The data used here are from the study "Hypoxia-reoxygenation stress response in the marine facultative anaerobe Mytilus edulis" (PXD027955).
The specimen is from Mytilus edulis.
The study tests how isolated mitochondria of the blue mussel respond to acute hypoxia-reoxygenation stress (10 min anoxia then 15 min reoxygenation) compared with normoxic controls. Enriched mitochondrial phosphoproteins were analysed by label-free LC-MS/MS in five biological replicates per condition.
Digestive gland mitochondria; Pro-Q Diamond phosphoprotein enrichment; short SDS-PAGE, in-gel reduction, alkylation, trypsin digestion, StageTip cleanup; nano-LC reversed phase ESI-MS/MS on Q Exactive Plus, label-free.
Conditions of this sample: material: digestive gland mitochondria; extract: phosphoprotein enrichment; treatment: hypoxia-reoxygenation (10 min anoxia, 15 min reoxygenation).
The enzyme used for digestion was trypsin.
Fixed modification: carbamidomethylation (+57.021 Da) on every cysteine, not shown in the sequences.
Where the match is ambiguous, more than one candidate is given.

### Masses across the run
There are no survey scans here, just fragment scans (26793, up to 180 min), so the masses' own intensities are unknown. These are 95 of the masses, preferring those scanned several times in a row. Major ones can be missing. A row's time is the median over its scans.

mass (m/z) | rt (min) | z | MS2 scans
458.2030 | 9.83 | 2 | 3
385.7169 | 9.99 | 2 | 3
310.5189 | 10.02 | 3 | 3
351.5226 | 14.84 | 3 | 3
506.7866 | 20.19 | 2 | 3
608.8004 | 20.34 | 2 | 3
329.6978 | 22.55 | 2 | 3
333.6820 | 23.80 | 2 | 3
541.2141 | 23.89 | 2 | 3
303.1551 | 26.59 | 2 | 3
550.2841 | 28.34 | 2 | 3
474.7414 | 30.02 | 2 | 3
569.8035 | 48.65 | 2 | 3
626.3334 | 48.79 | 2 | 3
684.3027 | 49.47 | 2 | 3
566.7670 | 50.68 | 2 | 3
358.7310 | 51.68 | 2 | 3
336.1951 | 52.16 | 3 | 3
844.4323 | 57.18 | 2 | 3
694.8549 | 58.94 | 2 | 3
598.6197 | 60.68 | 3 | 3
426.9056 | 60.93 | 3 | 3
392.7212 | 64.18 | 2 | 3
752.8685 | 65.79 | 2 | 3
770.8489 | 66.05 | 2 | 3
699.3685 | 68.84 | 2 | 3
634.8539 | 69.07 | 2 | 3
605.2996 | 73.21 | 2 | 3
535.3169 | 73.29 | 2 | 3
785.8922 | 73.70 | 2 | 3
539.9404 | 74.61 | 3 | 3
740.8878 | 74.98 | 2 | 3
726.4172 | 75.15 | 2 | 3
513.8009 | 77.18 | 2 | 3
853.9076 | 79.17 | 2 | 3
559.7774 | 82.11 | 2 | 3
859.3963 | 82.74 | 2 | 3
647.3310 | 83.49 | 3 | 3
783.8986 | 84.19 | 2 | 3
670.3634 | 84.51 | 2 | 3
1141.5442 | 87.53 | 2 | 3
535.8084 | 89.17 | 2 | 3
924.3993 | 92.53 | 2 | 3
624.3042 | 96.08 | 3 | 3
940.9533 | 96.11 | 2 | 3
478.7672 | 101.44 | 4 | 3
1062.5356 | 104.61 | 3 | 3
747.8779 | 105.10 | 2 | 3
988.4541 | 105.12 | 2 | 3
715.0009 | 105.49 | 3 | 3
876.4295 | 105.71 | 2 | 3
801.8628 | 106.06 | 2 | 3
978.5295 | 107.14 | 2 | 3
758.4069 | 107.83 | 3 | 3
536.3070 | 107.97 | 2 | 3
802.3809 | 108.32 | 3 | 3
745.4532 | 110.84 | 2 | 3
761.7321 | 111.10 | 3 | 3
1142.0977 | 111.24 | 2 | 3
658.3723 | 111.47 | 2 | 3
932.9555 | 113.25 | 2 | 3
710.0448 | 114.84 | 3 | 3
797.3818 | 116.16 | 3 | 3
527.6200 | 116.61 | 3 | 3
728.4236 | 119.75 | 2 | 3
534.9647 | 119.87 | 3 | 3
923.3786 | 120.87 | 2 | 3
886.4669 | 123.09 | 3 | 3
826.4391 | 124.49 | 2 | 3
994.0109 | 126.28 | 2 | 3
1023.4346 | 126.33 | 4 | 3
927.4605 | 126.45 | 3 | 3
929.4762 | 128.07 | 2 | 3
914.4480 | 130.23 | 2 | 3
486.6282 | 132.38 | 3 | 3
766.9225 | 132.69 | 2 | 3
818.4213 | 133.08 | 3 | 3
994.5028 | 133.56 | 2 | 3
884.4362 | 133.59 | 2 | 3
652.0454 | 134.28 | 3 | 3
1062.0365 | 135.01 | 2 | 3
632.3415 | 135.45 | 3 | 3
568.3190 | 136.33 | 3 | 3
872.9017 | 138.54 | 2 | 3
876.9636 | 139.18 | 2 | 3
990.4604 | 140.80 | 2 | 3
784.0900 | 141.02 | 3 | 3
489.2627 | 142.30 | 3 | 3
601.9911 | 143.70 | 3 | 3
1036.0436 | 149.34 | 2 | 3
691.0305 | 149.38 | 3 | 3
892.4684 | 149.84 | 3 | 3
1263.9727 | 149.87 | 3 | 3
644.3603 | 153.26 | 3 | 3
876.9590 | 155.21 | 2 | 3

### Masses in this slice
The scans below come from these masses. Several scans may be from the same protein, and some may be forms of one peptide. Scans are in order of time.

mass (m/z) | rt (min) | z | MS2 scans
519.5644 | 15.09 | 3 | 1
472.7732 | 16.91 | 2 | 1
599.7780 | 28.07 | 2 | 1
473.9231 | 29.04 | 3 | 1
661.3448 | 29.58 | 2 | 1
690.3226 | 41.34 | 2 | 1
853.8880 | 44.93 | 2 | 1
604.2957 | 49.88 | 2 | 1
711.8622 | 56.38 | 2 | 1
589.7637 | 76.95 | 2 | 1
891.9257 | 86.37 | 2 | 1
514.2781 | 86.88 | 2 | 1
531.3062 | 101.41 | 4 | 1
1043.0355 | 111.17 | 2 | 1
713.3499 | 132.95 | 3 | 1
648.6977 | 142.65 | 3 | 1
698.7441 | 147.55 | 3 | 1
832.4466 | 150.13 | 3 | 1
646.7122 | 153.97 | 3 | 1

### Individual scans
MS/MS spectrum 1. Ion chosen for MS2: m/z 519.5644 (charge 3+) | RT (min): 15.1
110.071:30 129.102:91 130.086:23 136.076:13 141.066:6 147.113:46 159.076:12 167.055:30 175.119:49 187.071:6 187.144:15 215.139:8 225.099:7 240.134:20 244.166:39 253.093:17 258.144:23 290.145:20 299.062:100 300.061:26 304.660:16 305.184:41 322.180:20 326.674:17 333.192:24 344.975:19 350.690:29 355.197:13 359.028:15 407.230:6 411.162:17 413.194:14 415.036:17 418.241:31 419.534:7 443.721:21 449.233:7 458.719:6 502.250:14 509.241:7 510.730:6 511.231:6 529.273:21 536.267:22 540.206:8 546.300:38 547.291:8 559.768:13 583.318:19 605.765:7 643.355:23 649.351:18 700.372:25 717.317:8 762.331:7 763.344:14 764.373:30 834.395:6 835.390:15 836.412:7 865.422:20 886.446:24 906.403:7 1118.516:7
Candidate peptides: {"ADDHTMGEGPQKDR": 0.99}
Source protein: STXBP1 (MEDL_53419, A0A8S3UIT7)
Ions assigned: 175.119 y1, 290.145 y2, 418.241 y3, 546.300 y4, 643.355 y5, 322.180 y5(2+), 700.372 y6, 350.690 y6(2+), 886.446 y8, 443.721 y8(2+), 509.241 y9(2+), 1118.516 y10, 559.768 y10(2+), 187.071 b2, 540.206 b5, 529.273 y4-NH3, 159.076 a2, 110.071 imm H

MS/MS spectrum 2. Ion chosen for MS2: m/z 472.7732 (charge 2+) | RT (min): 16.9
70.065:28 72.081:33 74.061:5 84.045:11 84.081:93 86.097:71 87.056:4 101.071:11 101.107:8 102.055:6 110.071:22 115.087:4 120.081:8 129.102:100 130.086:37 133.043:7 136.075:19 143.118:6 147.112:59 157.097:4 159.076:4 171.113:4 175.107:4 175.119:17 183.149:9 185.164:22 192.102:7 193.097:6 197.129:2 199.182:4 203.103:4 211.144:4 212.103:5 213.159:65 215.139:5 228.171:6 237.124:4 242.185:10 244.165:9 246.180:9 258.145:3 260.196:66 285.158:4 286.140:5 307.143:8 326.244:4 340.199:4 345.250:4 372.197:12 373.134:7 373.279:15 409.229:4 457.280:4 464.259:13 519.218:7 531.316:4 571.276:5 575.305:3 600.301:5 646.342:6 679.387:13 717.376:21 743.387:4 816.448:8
Candidate peptides: {"KVADADVVK": 0.99}
Source protein: Poly [ADP-ribose] polymerase (MEDL_56043, A0A8S3UDH1)
Ions assigned: 147.112 y1, 246.180 y2, 345.250 y3, 531.316 y5, 646.342 y6, 717.376 y7, 816.448 y8, 228.171 b2, 600.301 b6, 129.102 y1-H2O, 130.086 y1-NH3, 211.144 b2-NH3, 101.107 a1, 464.259 precursor-NH3(2+), 286.140 internal VAD, 373.134 internal ADAD, 72.081 imm V, 84.081 imm K-NH3

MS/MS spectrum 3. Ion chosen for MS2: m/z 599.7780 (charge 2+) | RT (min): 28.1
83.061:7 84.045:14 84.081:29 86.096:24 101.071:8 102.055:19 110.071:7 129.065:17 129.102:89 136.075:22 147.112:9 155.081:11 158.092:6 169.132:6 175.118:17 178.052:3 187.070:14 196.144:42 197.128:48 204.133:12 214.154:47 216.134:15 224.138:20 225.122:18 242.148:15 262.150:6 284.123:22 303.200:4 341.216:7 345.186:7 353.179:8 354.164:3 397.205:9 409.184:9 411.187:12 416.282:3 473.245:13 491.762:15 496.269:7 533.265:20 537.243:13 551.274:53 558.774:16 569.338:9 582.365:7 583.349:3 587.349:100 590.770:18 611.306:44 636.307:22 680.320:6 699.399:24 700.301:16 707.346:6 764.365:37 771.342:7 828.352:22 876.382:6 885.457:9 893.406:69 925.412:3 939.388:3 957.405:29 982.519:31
Candidate peptides: {"QIEGAYQM[Oxidation]SR": 0.99}
Source protein: STXBP1 (MEDL_53419, A0A8S3UIT7)
Ions assigned: 175.118 y1, 262.150 y2, 409.184 y3, 537.243 y4, 700.301 y5, 771.342 y6, 957.405 y8, 242.148 b2, 158.092 y1-NH3, 345.186 y3-CH4SO, 473.245 y4-CH4SO, 636.307 y5-CH4SO, 707.346 y6-CH4SO, 764.365 y7-CH4SO, 893.406 y8-CH4SO, 939.388 y8-H2O, 224.138 b2-H2O, 225.122 b2-NH3, 353.179 b3-H2O, 354.164 b3-NH3, 411.187 b4-NH3, 101.071 a1, 214.154 a2, 590.770 precursor-H2O(2+), 84.045 imm E-H2O, 86.096 imm L/I, 102.055 imm E, 136.075 imm Y

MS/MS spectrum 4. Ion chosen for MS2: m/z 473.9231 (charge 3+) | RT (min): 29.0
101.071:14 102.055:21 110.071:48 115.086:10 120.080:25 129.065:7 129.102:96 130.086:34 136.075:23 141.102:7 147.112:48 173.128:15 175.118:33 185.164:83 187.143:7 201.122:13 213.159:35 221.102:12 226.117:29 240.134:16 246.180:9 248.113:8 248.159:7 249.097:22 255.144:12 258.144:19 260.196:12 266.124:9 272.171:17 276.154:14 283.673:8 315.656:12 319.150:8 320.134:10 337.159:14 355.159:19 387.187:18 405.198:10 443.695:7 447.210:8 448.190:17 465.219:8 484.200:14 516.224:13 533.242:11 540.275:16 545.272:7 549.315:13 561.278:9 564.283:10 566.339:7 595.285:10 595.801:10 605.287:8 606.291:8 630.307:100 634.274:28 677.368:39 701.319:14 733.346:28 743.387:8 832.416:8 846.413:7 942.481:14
Candidate peptides: {"LVQHAQIPQEEK": 0.99}
Source protein: STXBP1 (MEDL_53419, A0A8S3UIT7)
Ions assigned: 147.112 y1, 276.154 y2, 405.198 y3, 630.307 y5, 315.656 y5(2+), 743.387 y6, 942.481 y8, 540.275 y9(2+), 213.159 b2, 549.315 b5, 677.368 b6, 129.102 y1-H2O, 130.086 y1-NH3, 258.144 y2-H2O, 387.187 y3-H2O, 516.224 y4-NH3, 185.164 a2, 226.117 internal PQ, 266.124 internal QH, 337.159 internal QHA, 355.159 internal PQE, 465.219 internal QHAQ, 484.200 internal PQEE, 101.071 imm Q, 102.055 imm E, 110.071 imm H

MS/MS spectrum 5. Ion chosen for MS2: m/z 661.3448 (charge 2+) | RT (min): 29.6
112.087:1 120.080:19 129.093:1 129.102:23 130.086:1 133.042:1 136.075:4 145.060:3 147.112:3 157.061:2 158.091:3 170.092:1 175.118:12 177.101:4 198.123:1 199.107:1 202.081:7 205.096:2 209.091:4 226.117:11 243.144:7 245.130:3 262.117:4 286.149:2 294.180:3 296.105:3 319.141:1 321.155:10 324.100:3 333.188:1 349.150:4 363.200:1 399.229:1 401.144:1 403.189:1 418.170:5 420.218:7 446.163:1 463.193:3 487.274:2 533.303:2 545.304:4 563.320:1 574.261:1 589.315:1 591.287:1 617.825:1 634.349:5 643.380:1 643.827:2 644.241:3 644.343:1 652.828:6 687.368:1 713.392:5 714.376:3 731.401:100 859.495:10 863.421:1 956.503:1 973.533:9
Candidate peptides: {"SGGFNKPTISSAR": 0.99}
Source protein: STXBP1 (MEDL_53419, A0A8S3UIT7)
Ions assigned: 175.118 y1, 333.188 y3, 420.218 y4, 533.303 y5, 634.349 y6, 731.401 y7, 859.495 y8, 973.533 y9, 487.274 y9(2+), 589.315 y11(2+), 617.825 y12(2+), 145.060 b2, 202.081 b3, 349.150 b4, 463.193 b5, 591.287 b6, 158.091 y1-NH3, 403.189 y4-NH3, 713.392 y7-H2O, 714.376 y7-NH3, 956.503 y9-NH3, 446.163 b5-NH3, 574.261 b6-NH3, 321.155 a4, 652.828 precursor-NH3(2+), 177.101 internal GF-CO, 199.107 internal PT, 205.096 internal GF, 243.144 internal NK, 262.117 internal FN, 319.141 internal GFN, 112.087 imm R-NH3, 120.080 imm F

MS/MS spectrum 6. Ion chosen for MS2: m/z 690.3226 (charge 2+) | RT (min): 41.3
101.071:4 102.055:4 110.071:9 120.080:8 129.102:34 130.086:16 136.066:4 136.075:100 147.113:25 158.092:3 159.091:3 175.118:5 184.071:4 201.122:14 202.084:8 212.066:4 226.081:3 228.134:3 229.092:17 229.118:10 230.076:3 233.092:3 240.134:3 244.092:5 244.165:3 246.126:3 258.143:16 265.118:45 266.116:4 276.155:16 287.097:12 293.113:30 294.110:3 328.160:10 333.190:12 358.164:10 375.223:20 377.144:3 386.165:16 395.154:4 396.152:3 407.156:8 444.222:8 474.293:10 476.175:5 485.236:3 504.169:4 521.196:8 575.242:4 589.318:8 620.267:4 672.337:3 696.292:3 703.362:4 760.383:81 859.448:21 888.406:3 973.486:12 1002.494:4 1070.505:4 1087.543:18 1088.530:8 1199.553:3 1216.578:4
Candidate peptides: {"YENNVGNDVVEK": 0.99}
Source protein: STXBP1 (MEDL_53419, A0A8S3UIT7)
Ions assigned: 147.113 y1, 276.155 y2, 375.223 y3, 474.293 y4, 589.318 y5, 703.362 y6, 760.383 y7, 859.448 y8, 973.486 y9, 1087.543 y10, 1216.578 y11, 293.113 b2, 407.156 b3, 521.196 b4, 620.267 b5, 129.102 y1-H2O, 130.086 y1-NH3, 258.143 y2-H2O, 1070.505 y10-NH3, 1199.553 y11-NH3, 504.169 b4-NH3, 265.118 a2, 201.122 internal VE-CO, 226.081 internal EN-H2O, 229.092 internal NN, 229.118 internal VE, 230.076 internal ND, 244.092 internal EN, 287.097 internal GND, 328.160 internal NNV, 386.165 internal VGND, 102.055 imm E, 136.075 imm Y

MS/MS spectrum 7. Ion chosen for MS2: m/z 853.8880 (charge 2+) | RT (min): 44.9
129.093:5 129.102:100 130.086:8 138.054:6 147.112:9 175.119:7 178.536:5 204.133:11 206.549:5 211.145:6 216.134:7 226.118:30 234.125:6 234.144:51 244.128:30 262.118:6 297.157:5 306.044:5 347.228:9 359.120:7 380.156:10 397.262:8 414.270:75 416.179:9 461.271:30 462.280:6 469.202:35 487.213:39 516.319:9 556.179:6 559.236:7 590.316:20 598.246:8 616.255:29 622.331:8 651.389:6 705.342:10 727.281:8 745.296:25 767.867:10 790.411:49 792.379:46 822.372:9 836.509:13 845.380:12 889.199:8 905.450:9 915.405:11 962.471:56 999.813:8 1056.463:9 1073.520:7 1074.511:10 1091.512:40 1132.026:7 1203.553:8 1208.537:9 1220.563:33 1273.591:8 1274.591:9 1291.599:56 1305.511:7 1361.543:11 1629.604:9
Candidate peptides: {"GDDKAEEGISDENLSK": 0.99}
Source protein: STXBP1 (MEDL_53419, A0A8S3UIT7)
Ions assigned: 147.112 y1, 234.144 y2, 347.228 y3, 461.271 y4, 590.316 y5, 705.342 y6, 792.379 y7, 905.450 y8, 962.471 y9, 1091.512 y10, 1220.563 y11, 1291.599 y12, 767.867 y14(2+), 416.179 b4, 487.213 b5, 616.255 b6, 745.296 b7, 915.405 b9, 559.236 b11(2+), 129.102 y1-H2O, 130.086 y1-NH3, 216.134 y2-H2O, 1073.520 y10-H2O, 1074.511 y10-NH3, 1203.553 y11-NH3, 1273.591 y12-H2O, 1274.591 y12-NH3, 469.202 b5-H2O, 598.246 b6-H2O, 727.281 b7-H2O, 845.380 precursor-NH3(2+), 244.128 internal DK, 359.120 internal DEN

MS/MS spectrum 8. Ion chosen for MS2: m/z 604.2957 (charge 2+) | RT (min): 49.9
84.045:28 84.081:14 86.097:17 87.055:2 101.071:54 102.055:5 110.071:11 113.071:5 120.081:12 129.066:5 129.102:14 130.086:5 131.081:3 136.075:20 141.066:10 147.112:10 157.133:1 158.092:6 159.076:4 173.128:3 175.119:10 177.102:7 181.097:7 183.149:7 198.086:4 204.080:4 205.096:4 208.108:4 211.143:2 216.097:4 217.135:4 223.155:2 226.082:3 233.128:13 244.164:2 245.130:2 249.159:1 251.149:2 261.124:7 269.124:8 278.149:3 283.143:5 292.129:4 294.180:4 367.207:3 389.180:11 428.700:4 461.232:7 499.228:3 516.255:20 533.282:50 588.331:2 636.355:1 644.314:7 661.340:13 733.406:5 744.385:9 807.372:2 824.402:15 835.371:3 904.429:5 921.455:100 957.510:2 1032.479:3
Candidate peptides: {"ASQPYQPFNR": 0.99}
Source protein: STXBP1 (MEDL_53419, A0A8S3UIT7)
Ions assigned: 175.119 y1, 533.282 y4, 661.340 y5, 824.402 y6, 921.455 y7, 461.232 y7(2+), 159.076 b2, 158.092 y1-NH3, 516.255 y4-NH3, 644.314 y5-NH3, 807.372 y6-NH3, 904.429 y7-NH3, 1032.479 y8-NH3, 141.066 b2-H2O, 269.124 b3-H2O, 131.081 a2, 198.086 internal SQ-H2O, 216.097 internal SQ, 217.135 internal PF-CO, 233.128 internal PY-CO, 245.130 internal PF, 261.124 internal PY, 292.129 internal YQ, 389.180 internal QPY, 84.045 imm Q-NH3, 87.055 imm N, 101.071 imm Q, 120.081 imm F, 136.075 imm Y

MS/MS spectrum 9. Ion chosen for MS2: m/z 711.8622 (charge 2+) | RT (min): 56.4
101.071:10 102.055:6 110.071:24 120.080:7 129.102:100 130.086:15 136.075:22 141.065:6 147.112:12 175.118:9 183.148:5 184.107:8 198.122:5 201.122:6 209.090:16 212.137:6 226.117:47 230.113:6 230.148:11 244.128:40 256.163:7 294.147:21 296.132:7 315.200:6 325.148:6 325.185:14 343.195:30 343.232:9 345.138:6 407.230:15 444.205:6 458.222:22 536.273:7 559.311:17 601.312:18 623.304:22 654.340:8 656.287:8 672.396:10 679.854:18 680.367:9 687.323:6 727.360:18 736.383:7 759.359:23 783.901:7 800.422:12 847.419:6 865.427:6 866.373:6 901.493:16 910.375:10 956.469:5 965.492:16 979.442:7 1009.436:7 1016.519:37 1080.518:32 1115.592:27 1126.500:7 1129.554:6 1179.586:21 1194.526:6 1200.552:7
Candidate peptides: unassigned

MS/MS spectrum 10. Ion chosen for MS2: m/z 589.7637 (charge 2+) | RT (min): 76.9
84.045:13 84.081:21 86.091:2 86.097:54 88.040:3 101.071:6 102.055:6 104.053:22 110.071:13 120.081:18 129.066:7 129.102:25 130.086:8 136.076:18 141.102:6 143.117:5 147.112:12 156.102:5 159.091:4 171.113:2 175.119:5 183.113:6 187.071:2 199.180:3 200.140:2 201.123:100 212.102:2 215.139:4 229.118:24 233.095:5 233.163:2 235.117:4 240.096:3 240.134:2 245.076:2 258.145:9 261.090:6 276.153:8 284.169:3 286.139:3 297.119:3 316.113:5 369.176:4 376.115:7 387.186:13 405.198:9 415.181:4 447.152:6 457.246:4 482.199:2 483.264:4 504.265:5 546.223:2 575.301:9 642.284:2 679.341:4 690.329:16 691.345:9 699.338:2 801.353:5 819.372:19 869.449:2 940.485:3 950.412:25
Candidate peptides: {"DIMEDAVEEK": 0.99}
Source protein: STXBP1 (MEDL_53419, A0A8S3UIT7)
Ions assigned: 147.112 y1, 276.153 y2, 405.198 y3, 504.265 y4, 575.301 y5, 690.329 y6, 819.372 y7, 950.412 y8, 229.118 b2, 129.102 y1-H2O, 130.086 y1-NH3, 258.145 y2-H2O, 387.186 y3-H2O, 88.040 a1, 201.123 a2, 143.117 internal AV-CO, 171.113 internal AV, 187.071 internal DA, 233.095 internal ME-CO, 245.076 internal ED, 261.090 internal ME, 286.139 internal DAV, 316.113 internal EDA, 376.115 internal MED, 415.181 internal EDAV, 447.152 internal MEDA, 84.045 imm E-H2O, 84.081 imm K-NH3, 86.097 imm L/I, 102.055 imm E, 104.053 imm M

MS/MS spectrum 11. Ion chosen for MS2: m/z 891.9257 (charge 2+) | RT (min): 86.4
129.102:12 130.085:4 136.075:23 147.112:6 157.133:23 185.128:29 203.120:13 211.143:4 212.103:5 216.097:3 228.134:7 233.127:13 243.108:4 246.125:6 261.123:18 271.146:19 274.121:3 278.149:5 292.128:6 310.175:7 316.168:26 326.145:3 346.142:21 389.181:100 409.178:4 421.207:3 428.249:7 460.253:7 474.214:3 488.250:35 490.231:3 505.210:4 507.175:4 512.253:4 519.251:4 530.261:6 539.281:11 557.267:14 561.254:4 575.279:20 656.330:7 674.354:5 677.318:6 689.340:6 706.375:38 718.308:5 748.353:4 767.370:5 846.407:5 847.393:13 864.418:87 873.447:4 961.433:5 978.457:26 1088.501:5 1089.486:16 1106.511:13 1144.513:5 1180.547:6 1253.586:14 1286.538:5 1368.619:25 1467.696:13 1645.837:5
Candidate peptides: {"ALMVDFQNPNNTQYK": 0.99}
Source protein: STXBP1 (MEDL_53419, A0A8S3UIT7)
Ions assigned: 147.112 y1, 310.175 y2, 539.281 y4, 767.370 y6, 864.418 y7, 978.457 y8, 1106.511 y9, 1253.586 y10, 1368.619 y11, 1467.696 y12, 185.128 b2, 316.168 b3, 530.261 b5, 129.102 y1-H2O, 130.085 y1-NH3, 421.207 y3-NH3, 846.407 y7-H2O, 847.393 y7-NH3, 961.433 y8-NH3, 1088.501 y9-H2O, 1089.486 y9-NH3, 512.253 b5-H2O, 157.133 a2, 212.103 internal NP, 216.097 internal NT, 243.108 internal QN, 292.128 internal QY, 326.145 internal NPN, 346.142 internal MVD, 490.231 internal VDFQ, 718.308 internal PNNTQY, 136.075 imm Y

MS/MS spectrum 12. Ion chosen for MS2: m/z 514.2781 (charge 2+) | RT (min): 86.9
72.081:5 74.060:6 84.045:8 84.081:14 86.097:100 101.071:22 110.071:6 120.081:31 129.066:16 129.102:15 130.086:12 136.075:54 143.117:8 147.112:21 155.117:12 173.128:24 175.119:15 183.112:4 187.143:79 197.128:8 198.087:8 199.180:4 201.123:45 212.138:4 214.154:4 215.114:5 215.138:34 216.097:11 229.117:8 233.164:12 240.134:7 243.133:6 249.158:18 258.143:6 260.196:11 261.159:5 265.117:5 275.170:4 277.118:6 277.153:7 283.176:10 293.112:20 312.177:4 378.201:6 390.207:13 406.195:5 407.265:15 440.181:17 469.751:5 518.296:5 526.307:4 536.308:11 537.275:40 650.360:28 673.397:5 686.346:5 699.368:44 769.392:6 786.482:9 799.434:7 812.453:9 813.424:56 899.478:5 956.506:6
Candidate peptides: {"AGSLYEFIK": 0.99}
Source protein: SLC3A1 (MEDL_23333, A0A8S3RII7)
Ions assigned: 147.112 y1, 260.196 y2, 407.265 y3, 536.308 y4, 699.368 y5, 812.453 y6, 899.478 y7, 956.506 y8, 129.066 b2, 216.097 b3, 129.102 y1-H2O, 130.086 y1-NH3, 518.296 y4-H2O, 469.751 y8-H2O(2+), 198.087 b3-H2O, 101.071 a2, 240.134 internal GSL-H2O, 258.143 internal GSL, 406.195 internal LYE, 440.181 internal YEF, 84.045 imm E-H2O, 84.081 imm K-NH3, 86.097 imm L/I, 120.081 imm F, 136.075 imm Y

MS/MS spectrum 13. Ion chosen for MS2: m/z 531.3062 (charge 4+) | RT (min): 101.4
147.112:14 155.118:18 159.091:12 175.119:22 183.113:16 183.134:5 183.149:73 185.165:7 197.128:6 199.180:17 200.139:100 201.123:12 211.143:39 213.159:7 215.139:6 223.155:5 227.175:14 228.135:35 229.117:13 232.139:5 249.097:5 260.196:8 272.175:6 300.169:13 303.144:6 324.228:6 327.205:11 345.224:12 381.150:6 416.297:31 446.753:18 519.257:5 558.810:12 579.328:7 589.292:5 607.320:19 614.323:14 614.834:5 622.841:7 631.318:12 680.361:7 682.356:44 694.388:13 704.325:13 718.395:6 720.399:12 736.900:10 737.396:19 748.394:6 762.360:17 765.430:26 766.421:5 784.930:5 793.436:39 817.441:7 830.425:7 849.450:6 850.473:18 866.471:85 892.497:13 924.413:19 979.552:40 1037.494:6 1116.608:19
Candidate peptides: {"NIVPILLDQHITAYDKIR": 0.99}
Source protein: STXBP1 (MEDL_53419, A0A8S3UIT7)
Ions assigned: 175.119 y1, 416.297 y3, 694.388 y5, 765.430 y6, 866.471 y7, 979.552 y8, 1116.608 y9, 558.810 y9(2+), 622.841 y10(2+), 680.361 y11(2+), 736.900 y12(2+), 793.436 y13(2+), 228.135 b2, 327.205 b3, 748.394 y6-NH3, 849.450 y7-NH3, 614.323 y10-NH3(2+), 784.930 y13-NH3(2+), 200.139 a2, 183.149 internal PI-CO, 185.165 internal IV-CO, 197.128 internal VP, 199.180 internal IL-CO, 201.123 internal LD-CO, 211.143 internal PI, 213.159 internal IV, 215.139 internal IT, 227.175 internal IL, 229.117 internal LD, 324.228 internal PIL, 381.150 internal DQH

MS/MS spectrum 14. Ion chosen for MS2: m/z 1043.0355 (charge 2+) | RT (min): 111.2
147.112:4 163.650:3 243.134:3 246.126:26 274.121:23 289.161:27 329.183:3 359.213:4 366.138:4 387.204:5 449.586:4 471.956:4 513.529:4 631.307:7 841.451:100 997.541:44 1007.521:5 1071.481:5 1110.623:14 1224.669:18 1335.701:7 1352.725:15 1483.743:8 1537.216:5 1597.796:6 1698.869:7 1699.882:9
Candidate peptides: {"CIITNMQNLGVPIVQDGGR": 0.99}
Source protein: STXBP1 (MEDL_53419, A0A8S3UIT7)
Ions assigned: 289.161 y3, 631.307 y6, 841.451 y8, 997.541 y10, 1110.623 y11, 1224.669 y12, 1352.725 y13, 1597.796 y15, 1698.869 y16, 274.121 b2, 387.204 b3, 1335.701 y13-NH3, 246.126 a2, 359.213 a3, 329.183 internal ITN, 1699.882 y16 13C

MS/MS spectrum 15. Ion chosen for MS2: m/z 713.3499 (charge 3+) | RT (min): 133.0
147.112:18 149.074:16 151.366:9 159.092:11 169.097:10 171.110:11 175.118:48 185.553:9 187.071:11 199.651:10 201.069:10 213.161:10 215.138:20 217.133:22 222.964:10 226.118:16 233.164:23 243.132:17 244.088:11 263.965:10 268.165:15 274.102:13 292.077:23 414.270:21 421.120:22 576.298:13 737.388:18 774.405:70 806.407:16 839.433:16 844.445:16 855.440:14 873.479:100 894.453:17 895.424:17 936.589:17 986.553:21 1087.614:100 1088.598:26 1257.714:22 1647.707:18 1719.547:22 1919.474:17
Candidate peptides: {"MCEIMSEGITLVEDINKR": 0.99}
Source protein: STXBP1 (MEDL_53419, A0A8S3UIT7)
Ions assigned: 175.118 y1, 774.405 y6, 873.479 y7, 986.553 y8, 1087.614 y9, 1257.714 y11, 737.388 y13(2+), 292.077 b2, 421.120 b3, 171.110 internal GI, 187.071 internal EG, 213.161 internal LV, 215.138 internal IT, 243.132 internal EI, 274.102 internal SEG

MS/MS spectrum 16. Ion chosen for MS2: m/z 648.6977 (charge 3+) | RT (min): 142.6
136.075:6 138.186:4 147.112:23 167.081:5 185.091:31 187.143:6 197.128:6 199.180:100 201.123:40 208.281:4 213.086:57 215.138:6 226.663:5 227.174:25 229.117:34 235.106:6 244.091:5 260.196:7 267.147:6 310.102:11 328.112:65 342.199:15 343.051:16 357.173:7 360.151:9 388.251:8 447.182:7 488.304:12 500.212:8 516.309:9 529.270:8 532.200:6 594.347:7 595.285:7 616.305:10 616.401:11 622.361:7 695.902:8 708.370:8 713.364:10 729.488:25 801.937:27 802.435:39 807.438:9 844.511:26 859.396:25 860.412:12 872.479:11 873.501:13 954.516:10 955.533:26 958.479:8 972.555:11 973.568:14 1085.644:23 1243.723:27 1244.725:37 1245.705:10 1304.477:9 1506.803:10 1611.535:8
Candidate peptides: {"LIDPDFGTLQDLKDLIK": 0.99}
Source protein: SLC3A1 (MEDL_23333, A0A8S3RII7)
Ions assigned: 147.112 y1, 260.196 y2, 187.143 y3(2+), 488.304 y4, 616.401 y5, 729.488 y6, 844.511 y7, 972.555 y8, 1085.644 y9, 1243.723 y11, 622.361 y11(2+), 695.902 y12(2+), 801.937 y14(2+), 227.174 b2, 342.199 b3, 955.533 y8-NH3, 199.180 a2, 328.112 internal DPD, 357.173 internal LQD, 360.151 internal PDF, 802.435 y14(2+) 13C, 1244.725 y11 13C

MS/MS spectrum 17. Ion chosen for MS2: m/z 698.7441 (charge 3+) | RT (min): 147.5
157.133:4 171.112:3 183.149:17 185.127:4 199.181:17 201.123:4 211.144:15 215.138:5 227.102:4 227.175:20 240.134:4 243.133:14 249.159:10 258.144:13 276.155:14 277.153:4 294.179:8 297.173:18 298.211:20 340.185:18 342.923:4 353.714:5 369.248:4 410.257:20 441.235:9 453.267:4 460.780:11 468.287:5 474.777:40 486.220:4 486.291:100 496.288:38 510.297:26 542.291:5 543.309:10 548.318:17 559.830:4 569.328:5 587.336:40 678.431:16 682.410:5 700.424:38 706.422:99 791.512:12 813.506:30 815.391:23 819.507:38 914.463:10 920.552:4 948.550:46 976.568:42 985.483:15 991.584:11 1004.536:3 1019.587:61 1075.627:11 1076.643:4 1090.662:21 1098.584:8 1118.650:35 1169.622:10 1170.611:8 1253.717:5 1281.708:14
Candidate peptides: {"REPLPLLEAVYLLTPIEK": 0.99}
Source protein: STXBP1 (MEDL_53419, A0A8S3UIT7)
Ions assigned: 276.155 y2, 486.291 y4, 587.336 y5, 700.424 y6, 813.506 y7, 976.568 y8, 1075.627 y9, 496.288 b4, 297.173 b5(2+), 706.422 b6, 353.714 b6(2+), 819.507 b7, 410.257 b7(2+), 948.550 b8, 474.777 b8(2+), 1019.587 b9, 510.297 b9(2+), 1118.650 b10, 559.830 b10(2+), 1281.708 b11, 258.144 y2-H2O, 569.328 y5-H2O, 682.410 y6-H2O, 240.134 b4-NH3(2+), 678.431 a6, 791.512 a7, 920.552 a8, 991.584 a9, 1090.662 a10, 1253.717 a11, 171.112 internal AV, 183.149 internal PL-CO, 199.181 internal LL-CO, 211.144 internal PL, 215.138 internal LT, 227.102 internal EP, 227.175 internal LL, 243.133 internal LE, 249.159 internal YL-CO, 277.153 internal YL, 340.185 internal EPL, 441.235 internal TPIE, 453.267 internal PLLE

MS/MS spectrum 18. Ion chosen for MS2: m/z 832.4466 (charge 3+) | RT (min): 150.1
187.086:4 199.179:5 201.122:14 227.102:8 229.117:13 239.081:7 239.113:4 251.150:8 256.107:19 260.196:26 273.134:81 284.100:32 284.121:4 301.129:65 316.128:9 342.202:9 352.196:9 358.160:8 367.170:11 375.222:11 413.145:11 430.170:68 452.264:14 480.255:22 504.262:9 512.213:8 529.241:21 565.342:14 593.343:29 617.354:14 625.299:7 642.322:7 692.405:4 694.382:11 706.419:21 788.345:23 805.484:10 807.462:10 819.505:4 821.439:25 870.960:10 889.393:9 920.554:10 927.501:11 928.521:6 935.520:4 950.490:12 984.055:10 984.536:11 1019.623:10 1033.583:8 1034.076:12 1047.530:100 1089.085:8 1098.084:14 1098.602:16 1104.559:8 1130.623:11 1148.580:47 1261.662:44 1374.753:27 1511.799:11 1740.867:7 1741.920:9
Candidate peptides: {"NWEVLIGATHLLTPEGFLEDLK": 0.99}
Source protein: STXBP1 (MEDL_53419, A0A8S3UIT7)
Ions assigned: 260.196 y2, 375.222 y3, 504.262 y4, 617.354 y5, 821.439 y7, 950.490 y8, 1047.530 y9, 1148.580 y10, 1261.662 y11, 1374.753 y12, 1511.799 y13, 870.960 y16(2+), 927.501 y17(2+), 984.055 y18(2+), 1033.583 y19(2+), 1098.084 y20(2+), 301.129 b2, 430.170 b3, 529.241 b4, 642.322 b5, 1089.085 y20-H2O(2+), 284.100 b2-NH3, 413.145 b3-NH3, 512.213 b4-NH3, 625.299 b5-NH3, 1104.559 b10-NH3, 273.134 a2, 201.122 internal EV-CO, 227.102 internal PE, 229.117 internal EV, 239.113 internal TH, 251.150 internal HL, 284.121 internal PEG, 316.128 internal WE, 342.202 internal EVL, 352.196 internal THL, 358.160 internal LED, 367.170 internal GATH, 1034.076 y19(2+) 13C

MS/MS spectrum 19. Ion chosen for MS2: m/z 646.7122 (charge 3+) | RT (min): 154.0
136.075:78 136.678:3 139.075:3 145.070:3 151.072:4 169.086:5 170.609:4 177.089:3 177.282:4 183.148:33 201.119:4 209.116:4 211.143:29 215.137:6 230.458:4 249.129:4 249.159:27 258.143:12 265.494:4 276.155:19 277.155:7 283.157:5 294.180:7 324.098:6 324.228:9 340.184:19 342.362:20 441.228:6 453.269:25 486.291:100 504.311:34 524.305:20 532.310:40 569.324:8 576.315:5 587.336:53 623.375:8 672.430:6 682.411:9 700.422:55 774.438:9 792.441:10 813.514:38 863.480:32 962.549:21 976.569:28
Relative to scan 17, the neutral mass is about 156.10 Da lighter. Shared peaks include scan 17's y2, y4, y5, y6, y7 and y8. Shifted by that mass: scan 17's b4 to 340.184 (b3 here), b8 to 792.441 (b7 here), b9 to 863.480 (b8 here), b10 to 962.549 (b9 here).
Candidate peptides: {"EPLPLLEAVYLLTPIEK": 0.99}
Source protein: STXBP1 (MEDL_53419, A0A8S3UIT7)
Ions assigned: 276.155 y2, 486.291 y4, 587.336 y5, 700.422 y6, 813.514 y7, 976.569 y8, 340.184 b3, 792.441 b7, 863.480 b8, 962.549 b9, 258.143 y2-H2O, 569.324 y5-H2O, 682.411 y6-H2O, 532.310 b5-H2O, 774.438 b7-H2O, 183.148 internal PL-CO, 211.143 internal PL, 215.137 internal LT, 249.159 internal YL-CO, 277.155 internal YL, 324.228 internal LPL, 453.269 internal PLLE, 524.305 internal PLLEA, 623.375 internal PLLEAV, 136.075 imm Y

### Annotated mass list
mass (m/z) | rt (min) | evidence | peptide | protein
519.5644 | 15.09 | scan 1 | ADDHTMGEGPQKDR | STXBP1 (A0A8S3UIT7)
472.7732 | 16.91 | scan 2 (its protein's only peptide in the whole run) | KVADADVVK | Poly [ADP-ribose] polymerase (A0A8S3UDH1) (rests on one peptide)
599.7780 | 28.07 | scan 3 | QIEGAYQM[Oxidation]SR | STXBP1 (A0A8S3UIT7)
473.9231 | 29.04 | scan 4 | LVQHAQIPQEEK | STXBP1 (A0A8S3UIT7)
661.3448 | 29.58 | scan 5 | SGGFNKPTISSAR | STXBP1 (A0A8S3UIT7)
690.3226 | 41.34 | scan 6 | YENNVGNDVVEK | STXBP1 (A0A8S3UIT7)
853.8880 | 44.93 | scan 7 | GDDKAEEGISDENLSK | STXBP1 (A0A8S3UIT7)
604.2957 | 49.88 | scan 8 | ASQPYQPFNR | STXBP1 (A0A8S3UIT7)
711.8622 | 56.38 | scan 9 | not assigned | -
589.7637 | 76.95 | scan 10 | DIMEDAVEEK | STXBP1 (A0A8S3UIT7)
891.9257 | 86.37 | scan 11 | ALMVDFQNPNNTQYK | STXBP1 (A0A8S3UIT7)
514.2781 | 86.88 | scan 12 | AGSLYEFIK | SLC3A1 (A0A8S3RII7)
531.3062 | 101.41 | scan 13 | NIVPILLDQHITAYDKIR | STXBP1 (A0A8S3UIT7)
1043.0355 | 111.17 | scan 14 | CIITNMQNLGVPIVQDGGR | STXBP1 (A0A8S3UIT7)
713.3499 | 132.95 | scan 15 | MCEIMSEGITLVEDINKR | STXBP1 (A0A8S3UIT7)
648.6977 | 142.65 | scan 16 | LIDPDFGTLQDLKDLIK | SLC3A1 (A0A8S3RII7)
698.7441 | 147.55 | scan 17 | REPLPLLEAVYLLTPIEK | STXBP1 (A0A8S3UIT7)
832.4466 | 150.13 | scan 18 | NWEVLIGATHLLTPEGFLEDLK | STXBP1 (A0A8S3UIT7)
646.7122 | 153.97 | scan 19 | EPLPLLEAVYLLTPIEK | STXBP1 (A0A8S3UIT7)

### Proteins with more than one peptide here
- Scans 1, 3, 4, 5, 6, 7, 8, 10, 11, 13, 14, 15, 17, 18 and 19: 15 peptides of STXBP1 (MEDL_53419, A0A8S3UIT7). These scans cover residues 44-79, 83-97, 211-224, 263-274, 386-403, 413-459, 462-471, 474-483, 490-499, 515-527 and 571-592 of its 596 residues.
- Scans 12 and 16: 2 peptides of SLC3A1 (MEDL_23333, A0A8S3RII7). These scans cover residues 171-187 and 509-517 of its 623 residues.